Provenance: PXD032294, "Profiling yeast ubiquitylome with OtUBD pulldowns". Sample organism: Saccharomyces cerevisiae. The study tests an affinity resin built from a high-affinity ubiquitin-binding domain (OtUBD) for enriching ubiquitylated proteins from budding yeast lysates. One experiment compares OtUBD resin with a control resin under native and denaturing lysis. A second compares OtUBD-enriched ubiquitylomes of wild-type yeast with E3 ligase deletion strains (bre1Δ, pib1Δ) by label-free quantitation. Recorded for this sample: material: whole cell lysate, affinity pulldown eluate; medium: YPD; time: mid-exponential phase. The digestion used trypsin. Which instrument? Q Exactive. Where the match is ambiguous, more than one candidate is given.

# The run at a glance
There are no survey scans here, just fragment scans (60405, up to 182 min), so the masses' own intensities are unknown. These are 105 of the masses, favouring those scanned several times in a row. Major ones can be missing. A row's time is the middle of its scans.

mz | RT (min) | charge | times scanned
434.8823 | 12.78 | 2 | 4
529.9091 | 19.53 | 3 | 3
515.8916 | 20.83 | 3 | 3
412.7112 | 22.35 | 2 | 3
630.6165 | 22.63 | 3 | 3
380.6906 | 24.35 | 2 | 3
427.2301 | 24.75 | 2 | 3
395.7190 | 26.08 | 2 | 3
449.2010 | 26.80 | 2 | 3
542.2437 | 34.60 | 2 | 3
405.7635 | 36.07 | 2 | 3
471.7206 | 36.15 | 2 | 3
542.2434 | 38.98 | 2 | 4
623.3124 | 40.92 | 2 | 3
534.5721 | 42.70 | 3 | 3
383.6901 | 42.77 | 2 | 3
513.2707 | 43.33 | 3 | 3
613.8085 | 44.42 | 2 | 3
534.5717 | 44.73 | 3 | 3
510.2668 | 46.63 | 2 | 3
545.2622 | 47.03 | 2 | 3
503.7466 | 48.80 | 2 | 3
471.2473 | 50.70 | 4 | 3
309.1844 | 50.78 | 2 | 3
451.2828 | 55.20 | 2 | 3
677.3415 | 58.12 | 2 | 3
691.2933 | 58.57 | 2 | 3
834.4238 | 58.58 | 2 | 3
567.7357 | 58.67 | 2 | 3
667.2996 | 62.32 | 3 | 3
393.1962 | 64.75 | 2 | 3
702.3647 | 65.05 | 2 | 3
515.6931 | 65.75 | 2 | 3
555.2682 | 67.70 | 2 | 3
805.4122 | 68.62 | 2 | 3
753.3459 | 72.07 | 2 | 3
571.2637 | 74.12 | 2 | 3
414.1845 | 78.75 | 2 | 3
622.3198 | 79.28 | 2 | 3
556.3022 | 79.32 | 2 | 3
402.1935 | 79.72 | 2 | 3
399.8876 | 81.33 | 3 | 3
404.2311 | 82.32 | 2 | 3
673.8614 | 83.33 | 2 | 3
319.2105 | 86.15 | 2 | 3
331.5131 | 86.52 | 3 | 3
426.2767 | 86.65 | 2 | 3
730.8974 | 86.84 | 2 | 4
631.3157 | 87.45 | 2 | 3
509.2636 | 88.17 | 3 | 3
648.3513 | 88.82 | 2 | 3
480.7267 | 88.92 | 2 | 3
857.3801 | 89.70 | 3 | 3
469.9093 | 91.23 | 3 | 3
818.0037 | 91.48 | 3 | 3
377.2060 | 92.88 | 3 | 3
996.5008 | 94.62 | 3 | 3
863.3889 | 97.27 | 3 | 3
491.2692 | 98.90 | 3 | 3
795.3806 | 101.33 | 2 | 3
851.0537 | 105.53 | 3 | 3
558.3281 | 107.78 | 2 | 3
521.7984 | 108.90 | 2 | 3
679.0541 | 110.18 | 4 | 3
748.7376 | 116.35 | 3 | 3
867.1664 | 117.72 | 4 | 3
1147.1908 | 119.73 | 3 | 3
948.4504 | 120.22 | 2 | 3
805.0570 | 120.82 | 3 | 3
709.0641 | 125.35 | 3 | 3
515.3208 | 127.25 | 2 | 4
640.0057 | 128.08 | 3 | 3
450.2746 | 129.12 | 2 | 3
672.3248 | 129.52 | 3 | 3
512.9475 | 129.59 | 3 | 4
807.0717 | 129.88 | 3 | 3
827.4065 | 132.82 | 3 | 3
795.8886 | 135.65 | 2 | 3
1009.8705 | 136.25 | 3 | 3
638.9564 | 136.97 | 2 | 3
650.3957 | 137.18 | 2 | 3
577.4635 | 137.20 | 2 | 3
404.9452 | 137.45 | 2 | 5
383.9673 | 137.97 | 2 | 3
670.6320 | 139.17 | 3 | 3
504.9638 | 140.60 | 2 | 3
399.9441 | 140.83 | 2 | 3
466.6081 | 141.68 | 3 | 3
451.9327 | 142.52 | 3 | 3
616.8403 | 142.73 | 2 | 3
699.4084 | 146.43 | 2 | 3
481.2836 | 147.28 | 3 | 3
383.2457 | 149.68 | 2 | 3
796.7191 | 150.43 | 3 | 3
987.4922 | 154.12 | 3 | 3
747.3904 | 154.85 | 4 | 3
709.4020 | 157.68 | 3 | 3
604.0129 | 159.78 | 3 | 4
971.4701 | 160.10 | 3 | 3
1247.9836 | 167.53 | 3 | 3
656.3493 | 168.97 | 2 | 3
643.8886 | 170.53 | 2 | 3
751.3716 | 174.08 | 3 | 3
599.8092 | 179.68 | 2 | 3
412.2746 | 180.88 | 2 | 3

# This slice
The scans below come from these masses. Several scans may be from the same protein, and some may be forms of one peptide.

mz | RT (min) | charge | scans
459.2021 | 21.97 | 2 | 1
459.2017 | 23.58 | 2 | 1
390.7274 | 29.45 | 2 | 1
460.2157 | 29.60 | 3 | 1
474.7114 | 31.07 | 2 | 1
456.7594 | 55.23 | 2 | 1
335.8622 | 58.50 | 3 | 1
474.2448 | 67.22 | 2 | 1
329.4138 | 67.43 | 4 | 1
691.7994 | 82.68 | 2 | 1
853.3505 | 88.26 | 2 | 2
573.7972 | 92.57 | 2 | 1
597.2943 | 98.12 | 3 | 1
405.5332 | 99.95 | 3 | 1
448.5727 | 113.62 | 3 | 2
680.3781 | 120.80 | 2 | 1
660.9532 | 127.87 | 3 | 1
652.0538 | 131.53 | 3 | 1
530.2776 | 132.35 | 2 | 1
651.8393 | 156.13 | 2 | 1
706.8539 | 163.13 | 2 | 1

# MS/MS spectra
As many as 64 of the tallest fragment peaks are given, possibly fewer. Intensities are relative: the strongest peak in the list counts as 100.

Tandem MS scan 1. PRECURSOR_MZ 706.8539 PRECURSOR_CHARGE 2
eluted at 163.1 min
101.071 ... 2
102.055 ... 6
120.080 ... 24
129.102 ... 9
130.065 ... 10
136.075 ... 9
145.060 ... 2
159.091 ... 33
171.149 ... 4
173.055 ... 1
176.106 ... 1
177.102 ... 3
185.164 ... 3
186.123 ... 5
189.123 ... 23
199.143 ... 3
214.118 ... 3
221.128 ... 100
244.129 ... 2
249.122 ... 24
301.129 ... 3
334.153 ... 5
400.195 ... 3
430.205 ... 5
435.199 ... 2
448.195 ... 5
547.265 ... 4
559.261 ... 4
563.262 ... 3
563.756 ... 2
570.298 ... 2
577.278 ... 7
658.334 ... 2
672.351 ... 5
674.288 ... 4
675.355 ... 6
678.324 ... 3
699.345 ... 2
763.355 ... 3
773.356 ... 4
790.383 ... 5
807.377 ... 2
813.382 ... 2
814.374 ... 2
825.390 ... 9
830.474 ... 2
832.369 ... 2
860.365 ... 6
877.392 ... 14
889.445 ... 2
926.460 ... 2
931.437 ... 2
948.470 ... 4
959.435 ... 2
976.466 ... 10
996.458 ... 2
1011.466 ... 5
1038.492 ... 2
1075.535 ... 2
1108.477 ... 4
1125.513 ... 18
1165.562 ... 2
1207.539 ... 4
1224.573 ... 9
Fragment ions:
y2+ +VA	189.123
b2+ +TF	249.122
b3+ +W	435.199
b5+ +DK	678.324
b6+ +F	825.390
b7+ +W	1011.466
b8+ +N	1125.513
b8++	563.262
b9+ +V	1224.573
b6-H2O+	807.377
b8-NH3+	1108.477
b9-NH3+	1207.539
a2+	221.128
internal VV-CO	171.149
internal NV-CO	186.123
internal VV	199.143
internal NV	214.118
internal DK	244.129
internal WN	301.129
internal FW	334.153
internal WNV	400.195
internal WDK	430.205
internal FWN	448.195
internal FWNV	547.265
internal FWDK	577.278
Imm-F	120.080
Imm-W	159.091
Sequences that fit:
  TFWDKFWNVVA (0.99)
Protein: Arginine permease CAN1 (CAN1, P04817)

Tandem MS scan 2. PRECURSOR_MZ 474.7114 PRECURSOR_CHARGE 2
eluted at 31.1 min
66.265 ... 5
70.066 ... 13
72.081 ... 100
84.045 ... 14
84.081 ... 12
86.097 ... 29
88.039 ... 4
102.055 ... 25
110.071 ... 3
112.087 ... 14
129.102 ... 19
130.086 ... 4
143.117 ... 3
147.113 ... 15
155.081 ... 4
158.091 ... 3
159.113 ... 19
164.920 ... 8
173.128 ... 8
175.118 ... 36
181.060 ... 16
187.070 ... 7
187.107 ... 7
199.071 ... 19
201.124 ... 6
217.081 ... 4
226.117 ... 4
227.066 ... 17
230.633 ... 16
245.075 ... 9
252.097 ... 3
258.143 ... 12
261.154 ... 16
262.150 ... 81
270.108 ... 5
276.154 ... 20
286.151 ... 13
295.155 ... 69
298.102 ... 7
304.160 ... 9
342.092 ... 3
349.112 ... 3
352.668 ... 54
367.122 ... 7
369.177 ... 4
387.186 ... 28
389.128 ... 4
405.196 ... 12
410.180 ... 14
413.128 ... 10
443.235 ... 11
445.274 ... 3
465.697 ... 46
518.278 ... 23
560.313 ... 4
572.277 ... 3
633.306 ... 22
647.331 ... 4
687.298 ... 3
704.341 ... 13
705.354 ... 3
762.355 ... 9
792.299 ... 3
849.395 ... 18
Fragment ions:
y1+ +K	147.113
y2+ +E	276.154
y3+ +E	405.196
y4+ +I	518.278
y5+ +D	633.306
y6+ +A	704.341
b2+ +ED	245.075
y1-H2O+	129.102
y1-NH3+	130.086
y2-H2O+	258.143
y3-H2O+	387.186
b2-H2O+	227.066
b3-H2O+	298.102
b4-H2O+	413.128
a1+	102.055
a2+	217.081
Imm-E-H2O	84.045
Imm-K-NH3	84.081
Imm-L/I	86.097
Imm-D	88.039
Sequences that fit:
  EDADIEEK (0.99)
Protein: Arginine permease CAN1 (CAN1, P04817)

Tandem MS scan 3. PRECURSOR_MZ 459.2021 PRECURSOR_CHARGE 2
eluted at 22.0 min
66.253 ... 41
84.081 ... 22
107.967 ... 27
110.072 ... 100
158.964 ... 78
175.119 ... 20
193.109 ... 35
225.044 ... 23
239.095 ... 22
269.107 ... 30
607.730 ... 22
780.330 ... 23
Fragment ions:
y1+ +R	175.119
y6+	780.330
b2+ +HM	269.107
Imm-H	110.072
Sequences that fit:
  HMTPM(ox)ER (0.95)
Protein: Chitin synthase 1 (CHS1, P08004)

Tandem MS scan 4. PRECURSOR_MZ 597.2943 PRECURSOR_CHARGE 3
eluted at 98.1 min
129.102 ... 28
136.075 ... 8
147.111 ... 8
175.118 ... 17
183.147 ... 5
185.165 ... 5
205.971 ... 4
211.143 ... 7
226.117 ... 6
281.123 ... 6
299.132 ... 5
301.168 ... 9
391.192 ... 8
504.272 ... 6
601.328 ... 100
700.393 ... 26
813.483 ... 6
Fragment ions:
y1+ +R	175.118
y3+ +SE	391.192
y4+ +I	504.272
y5+ +P	601.328
y5++	301.168
y6+ +V	700.393
y7+ +I	813.483
internal PI-CO	183.147
internal PI	211.143
internal QP	226.117
internal PNS-H2O	281.123
internal PNS	299.132
Sequences that fit:
  SSFNDQPNSIVPISER (0.90)
Protein: Calcium-transporting ATPase 1 (PMR1, P13586)

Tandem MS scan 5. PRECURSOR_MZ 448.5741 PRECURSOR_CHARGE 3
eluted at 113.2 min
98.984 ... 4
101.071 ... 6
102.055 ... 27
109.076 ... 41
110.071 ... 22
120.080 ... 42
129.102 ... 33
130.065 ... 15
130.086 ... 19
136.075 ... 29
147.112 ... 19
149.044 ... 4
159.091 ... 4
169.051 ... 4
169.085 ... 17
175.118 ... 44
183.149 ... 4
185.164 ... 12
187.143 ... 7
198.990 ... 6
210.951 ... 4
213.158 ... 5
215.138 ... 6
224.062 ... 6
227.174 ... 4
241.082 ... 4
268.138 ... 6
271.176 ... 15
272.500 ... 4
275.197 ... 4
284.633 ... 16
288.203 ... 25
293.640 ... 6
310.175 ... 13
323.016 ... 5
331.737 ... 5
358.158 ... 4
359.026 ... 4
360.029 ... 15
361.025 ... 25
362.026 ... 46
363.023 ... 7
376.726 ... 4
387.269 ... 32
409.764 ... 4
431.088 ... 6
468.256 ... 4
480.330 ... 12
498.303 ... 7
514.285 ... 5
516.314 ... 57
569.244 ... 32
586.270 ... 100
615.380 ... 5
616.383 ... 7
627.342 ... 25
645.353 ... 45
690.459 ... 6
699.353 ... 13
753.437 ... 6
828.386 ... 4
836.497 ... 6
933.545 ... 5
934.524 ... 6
Fragment ions:
y1+ +R	175.118
y2+ +I	288.203
y3+ +V	387.269
y4+ +E	516.314
y5+ +E	645.353
b4+	586.270
b4++	293.640
b5+ +I	699.353
b6+ +E	828.386
y2-NH3+	271.176
y4-H2O+	498.303
y5-H2O+	627.342
b2-NH3+	268.138
b4-NH3+	569.244
b4-H2O++	284.633
a1+	101.071
internal VI-CO	185.164
internal VI	213.158
internal DIE	358.158
Imm-E	102.055
Imm-W	159.091
Sequences that fit:
  QRWDIEEVIR (0.99)
Protein: Serine palmitoyltransferase 2 (LCB2, P40970)

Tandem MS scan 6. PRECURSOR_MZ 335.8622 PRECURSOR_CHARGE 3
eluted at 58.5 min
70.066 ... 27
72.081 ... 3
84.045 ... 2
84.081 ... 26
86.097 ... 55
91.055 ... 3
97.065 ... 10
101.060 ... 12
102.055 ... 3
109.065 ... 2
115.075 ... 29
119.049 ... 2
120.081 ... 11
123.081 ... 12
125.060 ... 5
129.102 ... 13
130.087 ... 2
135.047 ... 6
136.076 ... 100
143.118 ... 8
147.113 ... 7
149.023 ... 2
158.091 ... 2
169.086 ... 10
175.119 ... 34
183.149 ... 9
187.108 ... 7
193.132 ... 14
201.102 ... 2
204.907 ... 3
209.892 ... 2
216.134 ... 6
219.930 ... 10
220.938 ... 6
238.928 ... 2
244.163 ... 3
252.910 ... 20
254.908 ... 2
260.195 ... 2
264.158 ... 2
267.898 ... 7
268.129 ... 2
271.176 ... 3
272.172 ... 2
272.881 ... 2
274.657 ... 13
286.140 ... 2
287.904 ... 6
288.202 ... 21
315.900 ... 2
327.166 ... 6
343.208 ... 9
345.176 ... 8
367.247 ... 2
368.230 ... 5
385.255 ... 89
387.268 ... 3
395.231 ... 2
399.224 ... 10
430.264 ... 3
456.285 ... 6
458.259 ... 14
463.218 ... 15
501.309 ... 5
Fragment ions:
y1+ +R	175.119
y2+ +L	288.202
y3+ +P	385.255
y3++	193.132
b2+ +SK	216.134
b3+ +E	345.176
b4+ +L	458.259
y1-NH3+	158.091
y2-NH3+	271.176
y3-H2O+	367.247
y3-NH3+	368.230
b3-H2O+	327.166
a4+	430.264
Imm-P	70.066
Imm-E-H2O	84.045
Imm-K-NH3	84.081
Imm-L/I	86.097
Imm-E	102.055
Imm-Y	136.076
Sequences that fit:
  SKELYPLR (0.99)
Protein: Arginine permease CAN1 (CAN1, P04817)

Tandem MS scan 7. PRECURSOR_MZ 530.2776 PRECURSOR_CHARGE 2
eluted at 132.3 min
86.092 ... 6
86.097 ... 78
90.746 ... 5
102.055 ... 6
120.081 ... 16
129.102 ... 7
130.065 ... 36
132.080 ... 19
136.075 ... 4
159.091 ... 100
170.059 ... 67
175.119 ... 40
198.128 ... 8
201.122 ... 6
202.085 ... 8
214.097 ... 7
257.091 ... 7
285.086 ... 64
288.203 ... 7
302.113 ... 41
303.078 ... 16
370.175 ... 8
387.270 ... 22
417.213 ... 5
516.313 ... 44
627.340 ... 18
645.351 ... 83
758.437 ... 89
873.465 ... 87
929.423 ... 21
Against scan 5, this peptide measures about 284.16 Da lighter. Shared peaks include scan 5's y1+, y2+, y3+, y4+ and y5+. Shifted by that mass: that scan's b4+ to 302.113 (b2+ here).
Fragment ions:
y1+ +R	175.119
y2+ +I	288.203
y3+ +V	387.270
y4+ +E	516.313
y5+ +E	645.351
y6+ +I	758.437
y7+ +D	873.465
b2+ +WD	302.113
y5-H2O+	627.340
Imm-L/I	86.097
Imm-E	102.055
Imm-W	159.091
Sequences that fit:
  WDIEEVIR (0.99)
Protein: Serine palmitoyltransferase 2 (LCB2, P40970)

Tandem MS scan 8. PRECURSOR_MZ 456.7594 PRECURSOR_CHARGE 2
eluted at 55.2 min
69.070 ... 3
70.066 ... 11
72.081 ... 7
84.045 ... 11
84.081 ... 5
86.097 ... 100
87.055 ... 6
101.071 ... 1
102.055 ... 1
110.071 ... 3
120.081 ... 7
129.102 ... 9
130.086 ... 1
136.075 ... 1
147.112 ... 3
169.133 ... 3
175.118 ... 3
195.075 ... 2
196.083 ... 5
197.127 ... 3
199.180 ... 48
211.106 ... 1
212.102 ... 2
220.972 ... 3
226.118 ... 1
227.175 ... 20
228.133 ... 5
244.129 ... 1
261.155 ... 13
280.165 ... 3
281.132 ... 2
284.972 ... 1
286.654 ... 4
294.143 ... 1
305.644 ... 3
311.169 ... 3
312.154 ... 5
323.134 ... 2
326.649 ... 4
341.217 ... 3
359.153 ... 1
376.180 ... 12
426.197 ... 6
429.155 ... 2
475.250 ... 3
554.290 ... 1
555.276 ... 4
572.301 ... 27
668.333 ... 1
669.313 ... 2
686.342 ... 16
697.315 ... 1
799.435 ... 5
Fragment ions:
y1+ +K	147.112
y2+ +N	261.155
y3+ +D	376.180
y4+ +V	475.250
y5+ +P	572.301
y5++	286.654
y6+ +N	686.342
y7+ +L	799.435
b2+ +IL	227.175
b3+ +N	341.217
y1-H2O+	129.102
y1-NH3+	130.086
y2-NH3+	244.129
y3-NH3+	359.153
y5-H2O+	554.290
y5-NH3+	555.276
y6-H2O+	668.333
y6-NH3+	669.313
a2+	199.180
internal PV-CO	169.133
internal PV	197.127
internal NP	212.102
internal LN	228.133
internal NPV	311.169
internal PVD	312.154
internal NPVD	426.197
Imm-P	70.066
Imm-V	72.081
Imm-K-NH3	84.081
Imm-L/I	86.097
Imm-N	87.055
Sequences that fit:
  ILNPVDNK (0.99)
Protein: Calcium-transporting ATPase 1 (PMR1, P13586)

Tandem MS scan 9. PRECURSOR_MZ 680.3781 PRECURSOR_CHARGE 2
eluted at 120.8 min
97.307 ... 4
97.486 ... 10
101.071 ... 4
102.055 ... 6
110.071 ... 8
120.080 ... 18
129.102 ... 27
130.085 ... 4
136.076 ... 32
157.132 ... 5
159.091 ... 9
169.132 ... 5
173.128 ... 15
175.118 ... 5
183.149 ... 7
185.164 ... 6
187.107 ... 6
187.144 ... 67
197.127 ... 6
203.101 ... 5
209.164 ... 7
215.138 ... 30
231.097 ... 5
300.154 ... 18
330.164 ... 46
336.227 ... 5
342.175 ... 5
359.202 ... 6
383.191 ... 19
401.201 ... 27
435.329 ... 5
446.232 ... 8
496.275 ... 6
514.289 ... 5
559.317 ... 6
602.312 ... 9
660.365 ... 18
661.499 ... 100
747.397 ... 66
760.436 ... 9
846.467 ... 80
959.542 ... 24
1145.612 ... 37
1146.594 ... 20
Fragment ions:
y1+ +R	175.118
y3+ +PS	359.202
y4+ +S	446.232
y5+ +L	559.317
y6+ +T	660.365
y7+ +S	747.397
y8+ +V	846.467
y9+ +I	959.542
y11+ +DA	1145.612
b2+ +TL	215.138
b3+ +D	330.164
b4+ +A	401.201
b5+ +I	514.289
y3-NH3+	342.175
b2-H2O+	197.127
b4-H2O+	383.191
b5-H2O+	496.275
a2+	187.144
internal VS	187.107
internal LDA	300.154
Sequences that fit:
  TLDAIVSTLSPSR (0.99)
Protein: ATP-dependent RNA helicase HCA4 (HCA4, P20448) (or a close relative)

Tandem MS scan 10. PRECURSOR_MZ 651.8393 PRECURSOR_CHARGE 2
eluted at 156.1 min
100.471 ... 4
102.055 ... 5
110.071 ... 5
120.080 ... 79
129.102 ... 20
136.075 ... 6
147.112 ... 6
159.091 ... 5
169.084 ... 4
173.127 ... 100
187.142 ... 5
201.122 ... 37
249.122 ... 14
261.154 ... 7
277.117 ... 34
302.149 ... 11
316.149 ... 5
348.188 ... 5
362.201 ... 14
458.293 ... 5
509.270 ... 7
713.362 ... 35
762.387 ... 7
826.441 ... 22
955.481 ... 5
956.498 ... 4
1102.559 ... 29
Fragment ions:
y1+ +K	147.112
y2+ +N	261.154
y3+ +T	362.201
y4+ +F	509.270
y6+ +GF	713.362
y7+ +I	826.441
y8+ +E	955.481
y9+ +F	1102.559
b2+ +SI	201.122
b3+ +F	348.188
y1-H2O+	129.102
a2+	173.127
internal FT	249.122
internal FE	277.117
Imm-E	102.055
Imm-F	120.080
Sequences that fit:
  SIFEIGFFTNK (0.99)
Protein: Calcium-transporting ATPase 1 (PMR1, P13586)

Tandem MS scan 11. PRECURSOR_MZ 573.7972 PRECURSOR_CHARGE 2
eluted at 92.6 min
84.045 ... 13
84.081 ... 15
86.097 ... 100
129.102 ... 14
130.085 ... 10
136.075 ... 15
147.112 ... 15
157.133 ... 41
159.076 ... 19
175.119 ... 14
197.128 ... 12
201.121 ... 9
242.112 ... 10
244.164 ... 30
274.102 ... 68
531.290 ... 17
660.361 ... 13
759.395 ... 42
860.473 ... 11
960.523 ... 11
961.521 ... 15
Fragment ions: none made
Sequences that fit: unknown

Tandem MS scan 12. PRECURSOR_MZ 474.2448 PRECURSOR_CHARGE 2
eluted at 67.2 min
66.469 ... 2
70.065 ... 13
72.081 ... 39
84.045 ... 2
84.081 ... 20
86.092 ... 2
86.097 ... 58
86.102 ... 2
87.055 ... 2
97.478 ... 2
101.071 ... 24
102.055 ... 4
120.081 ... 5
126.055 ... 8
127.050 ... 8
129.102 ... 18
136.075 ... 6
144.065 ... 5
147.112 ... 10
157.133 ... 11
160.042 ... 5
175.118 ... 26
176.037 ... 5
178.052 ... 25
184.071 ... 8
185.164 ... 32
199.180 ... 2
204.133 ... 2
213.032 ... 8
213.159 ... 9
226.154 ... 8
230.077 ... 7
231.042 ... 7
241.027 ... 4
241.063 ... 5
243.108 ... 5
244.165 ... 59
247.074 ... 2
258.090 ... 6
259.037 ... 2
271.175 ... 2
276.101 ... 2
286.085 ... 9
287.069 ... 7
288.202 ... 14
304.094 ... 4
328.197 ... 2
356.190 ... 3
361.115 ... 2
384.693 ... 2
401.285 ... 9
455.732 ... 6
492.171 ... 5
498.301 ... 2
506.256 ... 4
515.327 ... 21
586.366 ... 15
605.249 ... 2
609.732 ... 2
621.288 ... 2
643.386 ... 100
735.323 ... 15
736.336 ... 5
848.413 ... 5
Fragment ions:
y1+ +K	147.112
y2+ +P	244.165
y4+ +FD	506.256
y5+ +D	621.288
y6+ +N	735.323
y7+ +L	848.413
b2+ +VL	213.159
y1-H2O+	129.102
y2-H2O+	226.154
a2+	185.164
internal NDFD	492.171
Imm-P	70.065
Imm-V	72.081
Imm-K-NH3	84.081
Imm-L/I	86.097
Imm-N	87.055
Imm-F	120.081
Sequences that fit:
  VLNDFDPK (0.99)
Protein: Chitin synthase 1 (CHS1, P08004)

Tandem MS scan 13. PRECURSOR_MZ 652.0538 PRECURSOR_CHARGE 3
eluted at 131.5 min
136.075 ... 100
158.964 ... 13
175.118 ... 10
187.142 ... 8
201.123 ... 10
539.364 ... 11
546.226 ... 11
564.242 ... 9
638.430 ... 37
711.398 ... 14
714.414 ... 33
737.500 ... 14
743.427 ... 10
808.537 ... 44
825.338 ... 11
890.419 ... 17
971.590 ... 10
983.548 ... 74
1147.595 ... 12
Fragment ions:
y1+ +R	175.118
y6+	714.414
y9+ +PAT	983.548
b5+	539.364
b6+ +V	638.430
b7+ +V	737.500
b8+ +A	808.537
Imm-Y	136.075
Sequences that fit:
  RIAVVVVAYPATPLIESR (0.90)
Protein: Serine palmitoyltransferase 2 (LCB2, P40970)

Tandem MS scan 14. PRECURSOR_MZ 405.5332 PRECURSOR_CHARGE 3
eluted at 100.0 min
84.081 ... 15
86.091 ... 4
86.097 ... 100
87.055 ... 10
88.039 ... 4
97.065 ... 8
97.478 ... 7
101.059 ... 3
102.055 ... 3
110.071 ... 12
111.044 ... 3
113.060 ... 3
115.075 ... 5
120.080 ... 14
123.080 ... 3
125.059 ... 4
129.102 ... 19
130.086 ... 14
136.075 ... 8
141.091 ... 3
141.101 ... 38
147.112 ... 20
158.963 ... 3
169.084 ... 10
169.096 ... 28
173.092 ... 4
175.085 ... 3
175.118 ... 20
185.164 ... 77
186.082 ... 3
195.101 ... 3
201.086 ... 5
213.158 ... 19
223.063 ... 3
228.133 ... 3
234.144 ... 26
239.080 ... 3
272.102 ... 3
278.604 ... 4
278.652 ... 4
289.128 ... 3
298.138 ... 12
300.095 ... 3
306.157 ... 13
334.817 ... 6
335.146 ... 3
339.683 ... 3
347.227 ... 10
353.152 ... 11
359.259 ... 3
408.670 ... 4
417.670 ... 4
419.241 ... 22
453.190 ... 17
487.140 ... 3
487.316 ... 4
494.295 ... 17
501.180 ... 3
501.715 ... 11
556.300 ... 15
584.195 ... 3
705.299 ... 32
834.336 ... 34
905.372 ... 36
Fragment ions:
y1+ +R	175.118
y2+ +M	306.157
y3+ +L	419.241
y4+ +H	556.300
y4++	278.652
y5+ +C(mmts)	705.299
y5++	353.152
y6+ +E	834.336
y6++	417.670
y7+ +A	905.372
y7++	453.190
y8++ +P	501.715
b2+ +LV	213.158
y2-NH3+	289.128
y6-H2O++	408.670
a2+	185.164
internal PA-CO	141.101
internal PA	169.096
internal AE-CO	173.092
internal AE	201.086
internal PAE	298.138
internal AEC(mmts)H	487.140
internal PAEC(mmts)H	584.195
Imm-L/I	86.097
Imm-E	102.055
Imm-H	110.071
Sequences that fit:
  LVPAEC(mmts)HLMR (0.99)
Protein: Calcium-transporting ATPase 1 (PMR1, P13586)

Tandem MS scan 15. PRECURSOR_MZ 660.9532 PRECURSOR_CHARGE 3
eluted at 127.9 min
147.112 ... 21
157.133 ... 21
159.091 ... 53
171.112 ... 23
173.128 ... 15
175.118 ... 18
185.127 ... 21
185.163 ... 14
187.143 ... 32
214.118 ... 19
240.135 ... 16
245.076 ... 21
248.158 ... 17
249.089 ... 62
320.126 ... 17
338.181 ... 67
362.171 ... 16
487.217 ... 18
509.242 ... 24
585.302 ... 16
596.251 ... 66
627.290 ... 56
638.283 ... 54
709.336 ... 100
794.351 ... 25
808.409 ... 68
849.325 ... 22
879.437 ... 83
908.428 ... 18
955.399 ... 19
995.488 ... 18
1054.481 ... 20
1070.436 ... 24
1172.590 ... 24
Fragment ions:
y1+ +R	175.118
y4+ +YGN	509.242
y7+ +EMW	955.399
y8+ +D	1070.436
b2+ +IA	185.127
a2+	157.133
Imm-W	159.091
Sequences that fit:
  IADYGLC(mmts)KDEMWYGNR selected as M+1 (0.85)
Protein: Protein kinase C-like 1 (PKC1, P24583)

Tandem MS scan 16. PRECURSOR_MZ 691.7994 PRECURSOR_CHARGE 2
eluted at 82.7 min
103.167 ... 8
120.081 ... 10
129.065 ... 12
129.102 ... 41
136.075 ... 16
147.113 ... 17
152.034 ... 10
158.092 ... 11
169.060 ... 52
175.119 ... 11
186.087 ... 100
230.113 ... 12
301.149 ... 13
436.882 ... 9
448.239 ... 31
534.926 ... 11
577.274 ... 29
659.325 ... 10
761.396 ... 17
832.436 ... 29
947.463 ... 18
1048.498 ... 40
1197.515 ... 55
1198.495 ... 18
Fragment ions:
y1+ +K	147.113
y4+ +SVD	448.239
y5+ +E	577.274
y7+ +AL	761.396
y8+ +A	832.436
y9+ +D	947.463
y10+ +T	1048.498
y11+ +C(mmts)	1197.515
b2+ +GQ	186.087
y1-H2O+	129.102
b2-NH3+	169.060
a2+	158.092
Sequences that fit:
  GQC(mmts)TDAALESVDK (0.99)
Protein: Serine palmitoyltransferase 2 (LCB2, P40970)

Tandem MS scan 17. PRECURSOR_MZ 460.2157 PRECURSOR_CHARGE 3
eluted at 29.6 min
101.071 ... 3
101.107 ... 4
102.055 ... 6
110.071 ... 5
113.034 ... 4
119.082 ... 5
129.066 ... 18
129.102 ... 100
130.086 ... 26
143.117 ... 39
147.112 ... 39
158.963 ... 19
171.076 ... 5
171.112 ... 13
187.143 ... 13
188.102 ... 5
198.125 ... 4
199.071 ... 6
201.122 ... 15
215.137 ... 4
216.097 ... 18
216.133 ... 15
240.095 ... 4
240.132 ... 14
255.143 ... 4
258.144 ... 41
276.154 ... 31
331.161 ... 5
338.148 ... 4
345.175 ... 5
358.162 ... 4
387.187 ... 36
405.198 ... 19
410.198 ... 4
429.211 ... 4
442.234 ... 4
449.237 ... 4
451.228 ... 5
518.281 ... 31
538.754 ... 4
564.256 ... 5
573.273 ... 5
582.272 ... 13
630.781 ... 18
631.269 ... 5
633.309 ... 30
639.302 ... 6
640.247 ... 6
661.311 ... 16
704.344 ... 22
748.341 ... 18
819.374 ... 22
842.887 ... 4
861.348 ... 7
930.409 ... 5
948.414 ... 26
Against scan 2, the neutral mass is about 430.22 Da heavier. Shared peaks include that scan's y1+, y2+, y3+, y4+, y5+ and y6+.
Fragment ions:
y1+ +K	147.112
y2+ +E	276.154
y3+ +E	405.198
y4+ +I	518.281
y5+ +D	633.309
y6+ +A	704.344
y7+ +D	819.374
y7++	410.198
y8+ +E	948.414
y9++ +K	538.754
y10++ +S	582.272
y11++ +N	639.302
b2+ +TN	216.097
b6++	338.148
b8+ +AD	861.348
y1-H2O+	129.102
y1-NH3+	130.086
y2-H2O+	258.144
y3-H2O+	387.187
y8-H2O+	930.409
y10-H2O++	573.273
y11-NH3++	630.781
b2-NH3+	199.071
a2+	188.102
internal SK-H2O	198.125
internal SK	216.133
internal SKE	345.175
internal DIE	358.162
Imm-K	101.107
Imm-E	102.055
Sequences that fit:
  TNSKEDADIEEK (0.99)
Protein: Arginine permease CAN1 (CAN1, P04817)

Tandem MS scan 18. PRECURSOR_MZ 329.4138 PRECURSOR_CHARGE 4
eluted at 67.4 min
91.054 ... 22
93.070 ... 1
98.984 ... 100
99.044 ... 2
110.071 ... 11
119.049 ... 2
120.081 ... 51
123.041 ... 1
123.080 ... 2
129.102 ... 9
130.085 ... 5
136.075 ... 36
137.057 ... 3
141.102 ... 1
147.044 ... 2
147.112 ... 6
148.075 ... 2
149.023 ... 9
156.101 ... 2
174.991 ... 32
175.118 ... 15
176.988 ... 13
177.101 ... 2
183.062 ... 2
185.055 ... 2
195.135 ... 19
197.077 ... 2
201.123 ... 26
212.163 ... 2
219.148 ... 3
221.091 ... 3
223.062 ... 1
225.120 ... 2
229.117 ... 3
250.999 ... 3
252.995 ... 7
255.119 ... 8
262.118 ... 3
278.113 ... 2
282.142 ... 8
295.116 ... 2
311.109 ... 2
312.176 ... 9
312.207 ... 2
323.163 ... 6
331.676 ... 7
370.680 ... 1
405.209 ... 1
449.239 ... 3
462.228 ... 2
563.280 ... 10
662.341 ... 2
Fragment ions:
y1+ +R	175.118
y2+ +H	312.176
y3+ +H	449.239
y3++	225.120
y4+ +N	563.280
y4++	282.142
y5+ +V	662.341
y5++	331.676
y6++ +F	405.209
y8++ +GG	462.228
b2+ +DI	229.117
y5-NH3++	323.163
a2+	201.123
internal YG	221.091
internal GGF	262.118
internal YGG	278.113
Imm-H	110.071
Imm-F	120.081
Imm-Y	136.075
Sequences that fit:
  DIYGGFVNHHR (0.99)
Protein: Chitin synthase 1 (CHS1, P08004)

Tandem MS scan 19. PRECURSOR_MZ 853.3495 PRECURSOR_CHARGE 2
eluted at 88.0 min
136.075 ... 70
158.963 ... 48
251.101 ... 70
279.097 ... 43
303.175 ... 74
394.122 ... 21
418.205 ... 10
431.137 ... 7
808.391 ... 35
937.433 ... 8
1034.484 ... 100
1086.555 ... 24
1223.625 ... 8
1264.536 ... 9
Fragment ions:
y2+ +QR	303.175
y3+ +D	418.205
y7+	808.391
y8+ +E	937.433
y9+ +P	1034.484
y11+ +DD	1264.536
b2+ +DY	279.097
a2+	251.101
internal YDD	394.122
Imm-Y	136.075
Sequences that fit:
  DYYDDPEGGYIDQR (0.99)
Protein: Chitin synthase 1 (CHS1, P08004)

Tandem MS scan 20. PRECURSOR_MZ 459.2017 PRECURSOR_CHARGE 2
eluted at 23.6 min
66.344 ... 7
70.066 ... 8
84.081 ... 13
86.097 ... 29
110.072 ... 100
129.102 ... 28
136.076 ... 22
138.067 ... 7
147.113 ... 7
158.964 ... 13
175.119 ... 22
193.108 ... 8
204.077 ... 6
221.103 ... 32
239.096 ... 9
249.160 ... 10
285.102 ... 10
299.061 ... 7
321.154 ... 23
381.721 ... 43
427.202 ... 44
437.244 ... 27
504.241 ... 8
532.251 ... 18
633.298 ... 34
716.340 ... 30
Fragment ions:
y1+ +R	175.119
y4+ +PME	532.251
y5+ +T	633.298
b2+ +HM(ox)	285.102
y6-CH4SO+	716.340
b2-CH4SO+	221.103
p-CH4SO++	427.202
Imm-P	70.066
Imm-H	110.072
Sequences that fit:
  HM(ox)TPMER (0.98)
Protein: Chitin synthase 1 (CHS1, P08004)

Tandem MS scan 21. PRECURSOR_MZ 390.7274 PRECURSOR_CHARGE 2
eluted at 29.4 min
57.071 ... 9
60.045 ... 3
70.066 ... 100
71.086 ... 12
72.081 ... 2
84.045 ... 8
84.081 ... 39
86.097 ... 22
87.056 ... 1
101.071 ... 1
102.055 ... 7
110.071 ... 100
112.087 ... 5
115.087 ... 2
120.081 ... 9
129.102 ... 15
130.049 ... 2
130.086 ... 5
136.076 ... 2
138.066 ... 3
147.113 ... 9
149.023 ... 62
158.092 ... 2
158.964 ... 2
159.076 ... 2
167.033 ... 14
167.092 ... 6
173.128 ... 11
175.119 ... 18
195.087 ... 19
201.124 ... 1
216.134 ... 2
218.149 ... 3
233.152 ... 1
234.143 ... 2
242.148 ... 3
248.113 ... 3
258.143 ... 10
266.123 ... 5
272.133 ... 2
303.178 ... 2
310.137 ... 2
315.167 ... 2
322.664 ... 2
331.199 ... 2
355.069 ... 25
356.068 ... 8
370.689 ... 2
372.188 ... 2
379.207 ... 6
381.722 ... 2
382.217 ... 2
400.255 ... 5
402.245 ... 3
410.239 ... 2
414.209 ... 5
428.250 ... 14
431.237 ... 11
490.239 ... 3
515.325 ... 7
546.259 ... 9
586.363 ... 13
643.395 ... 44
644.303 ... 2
Fragment ions:
y1+ +R	175.119
y3+ +IN	402.245
y4+ +I	515.325
y5+ +A	586.363
y6+ +G	643.395
b2+ +HG	195.087
b3+ +A	266.123
b4+ +I	379.207
y1-NH3+	158.092
y2-NH3+	272.133
b3-H2O+	248.113
a2+	167.092
p-H2O++	381.722
p-NH3++	382.217
internal GAI	242.148
Imm-L/I	86.097
Imm-N	87.056
Imm-H	110.071
Imm-R-NH3	112.087
Sequences that fit:
  HGAIINR (0.99)
Protein: Protein kinase C-like 1 (PKC1, P24583)

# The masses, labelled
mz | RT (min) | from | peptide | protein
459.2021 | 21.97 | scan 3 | HMTPM(ox)ER | CHS1
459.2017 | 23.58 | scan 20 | HM(ox)TPMER | CHS1
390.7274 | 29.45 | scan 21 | HGAIINR | PKC1
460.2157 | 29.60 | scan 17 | TNSKEDADIEEK | CAN1
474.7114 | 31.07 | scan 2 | EDADIEEK | CAN1
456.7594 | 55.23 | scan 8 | ILNPVDNK | PMR1
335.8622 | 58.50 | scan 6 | SKELYPLR | CAN1
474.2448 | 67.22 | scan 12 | VLNDFDPK | CHS1
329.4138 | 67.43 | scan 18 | DIYGGFVNHHR | CHS1
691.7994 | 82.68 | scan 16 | GQC(mmts)TDAALESVDK | LCB2
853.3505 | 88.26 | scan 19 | DYYDDPEGGYIDQR | CHS1
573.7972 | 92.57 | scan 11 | not assigned | -
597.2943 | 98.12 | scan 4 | SSFNDQPNSIVPISER | PMR1
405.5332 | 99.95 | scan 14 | LVPAEC(mmts)HLMR | PMR1
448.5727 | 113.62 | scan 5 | QRWDIEEVIR | LCB2
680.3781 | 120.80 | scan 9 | TLDAIVSTLSPSR | HCA4 (or a close relative)
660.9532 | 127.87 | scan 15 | IADYGLC(mmts)KDEMWYGNR selected as M+1 | PKC1
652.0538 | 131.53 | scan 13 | RIAVVVVAYPATPLIESR | LCB2
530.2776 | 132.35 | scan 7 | WDIEEVIR | LCB2
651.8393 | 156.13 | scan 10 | SIFEIGFFTNK | PMR1
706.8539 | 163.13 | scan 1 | TFWDKFWNVVA | CAN1

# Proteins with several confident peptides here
- Scans 1, 2, 6 and 17: 4 peptides of Arginine permease CAN1 (CAN1, P04817). These scans cover residues 2-13, 46-53 and 580-590 of its 590 residues.
- Scans 3, 12, 18, 19 and 20: 4 peptides of Chitin synthase 1 (CHS1, P08004). These scans cover residues 91-101, 232-245, 273-279 and 1011-1018 of its 1131 residues.
- Scans 4, 8, 10 and 14: 4 peptides of Calcium-transporting ATPase 1 (PMR1, P13586). These scans cover residues 148-157, 219-234, 488-495 and 869-879 of its 950 residues.
- Scans 5, 7, 13 and 16: 4 peptides of Serine palmitoyltransferase 2 (LCB2, P40970). These scans cover residues 173-185, 477-494 and 538-547 of its 561 residues.
- Scans 15 and 21: 2 peptides of Protein kinase C-like 1 (PKC1, P24583). These scans cover residues 399-405 and 965-980 of its 1151 residues.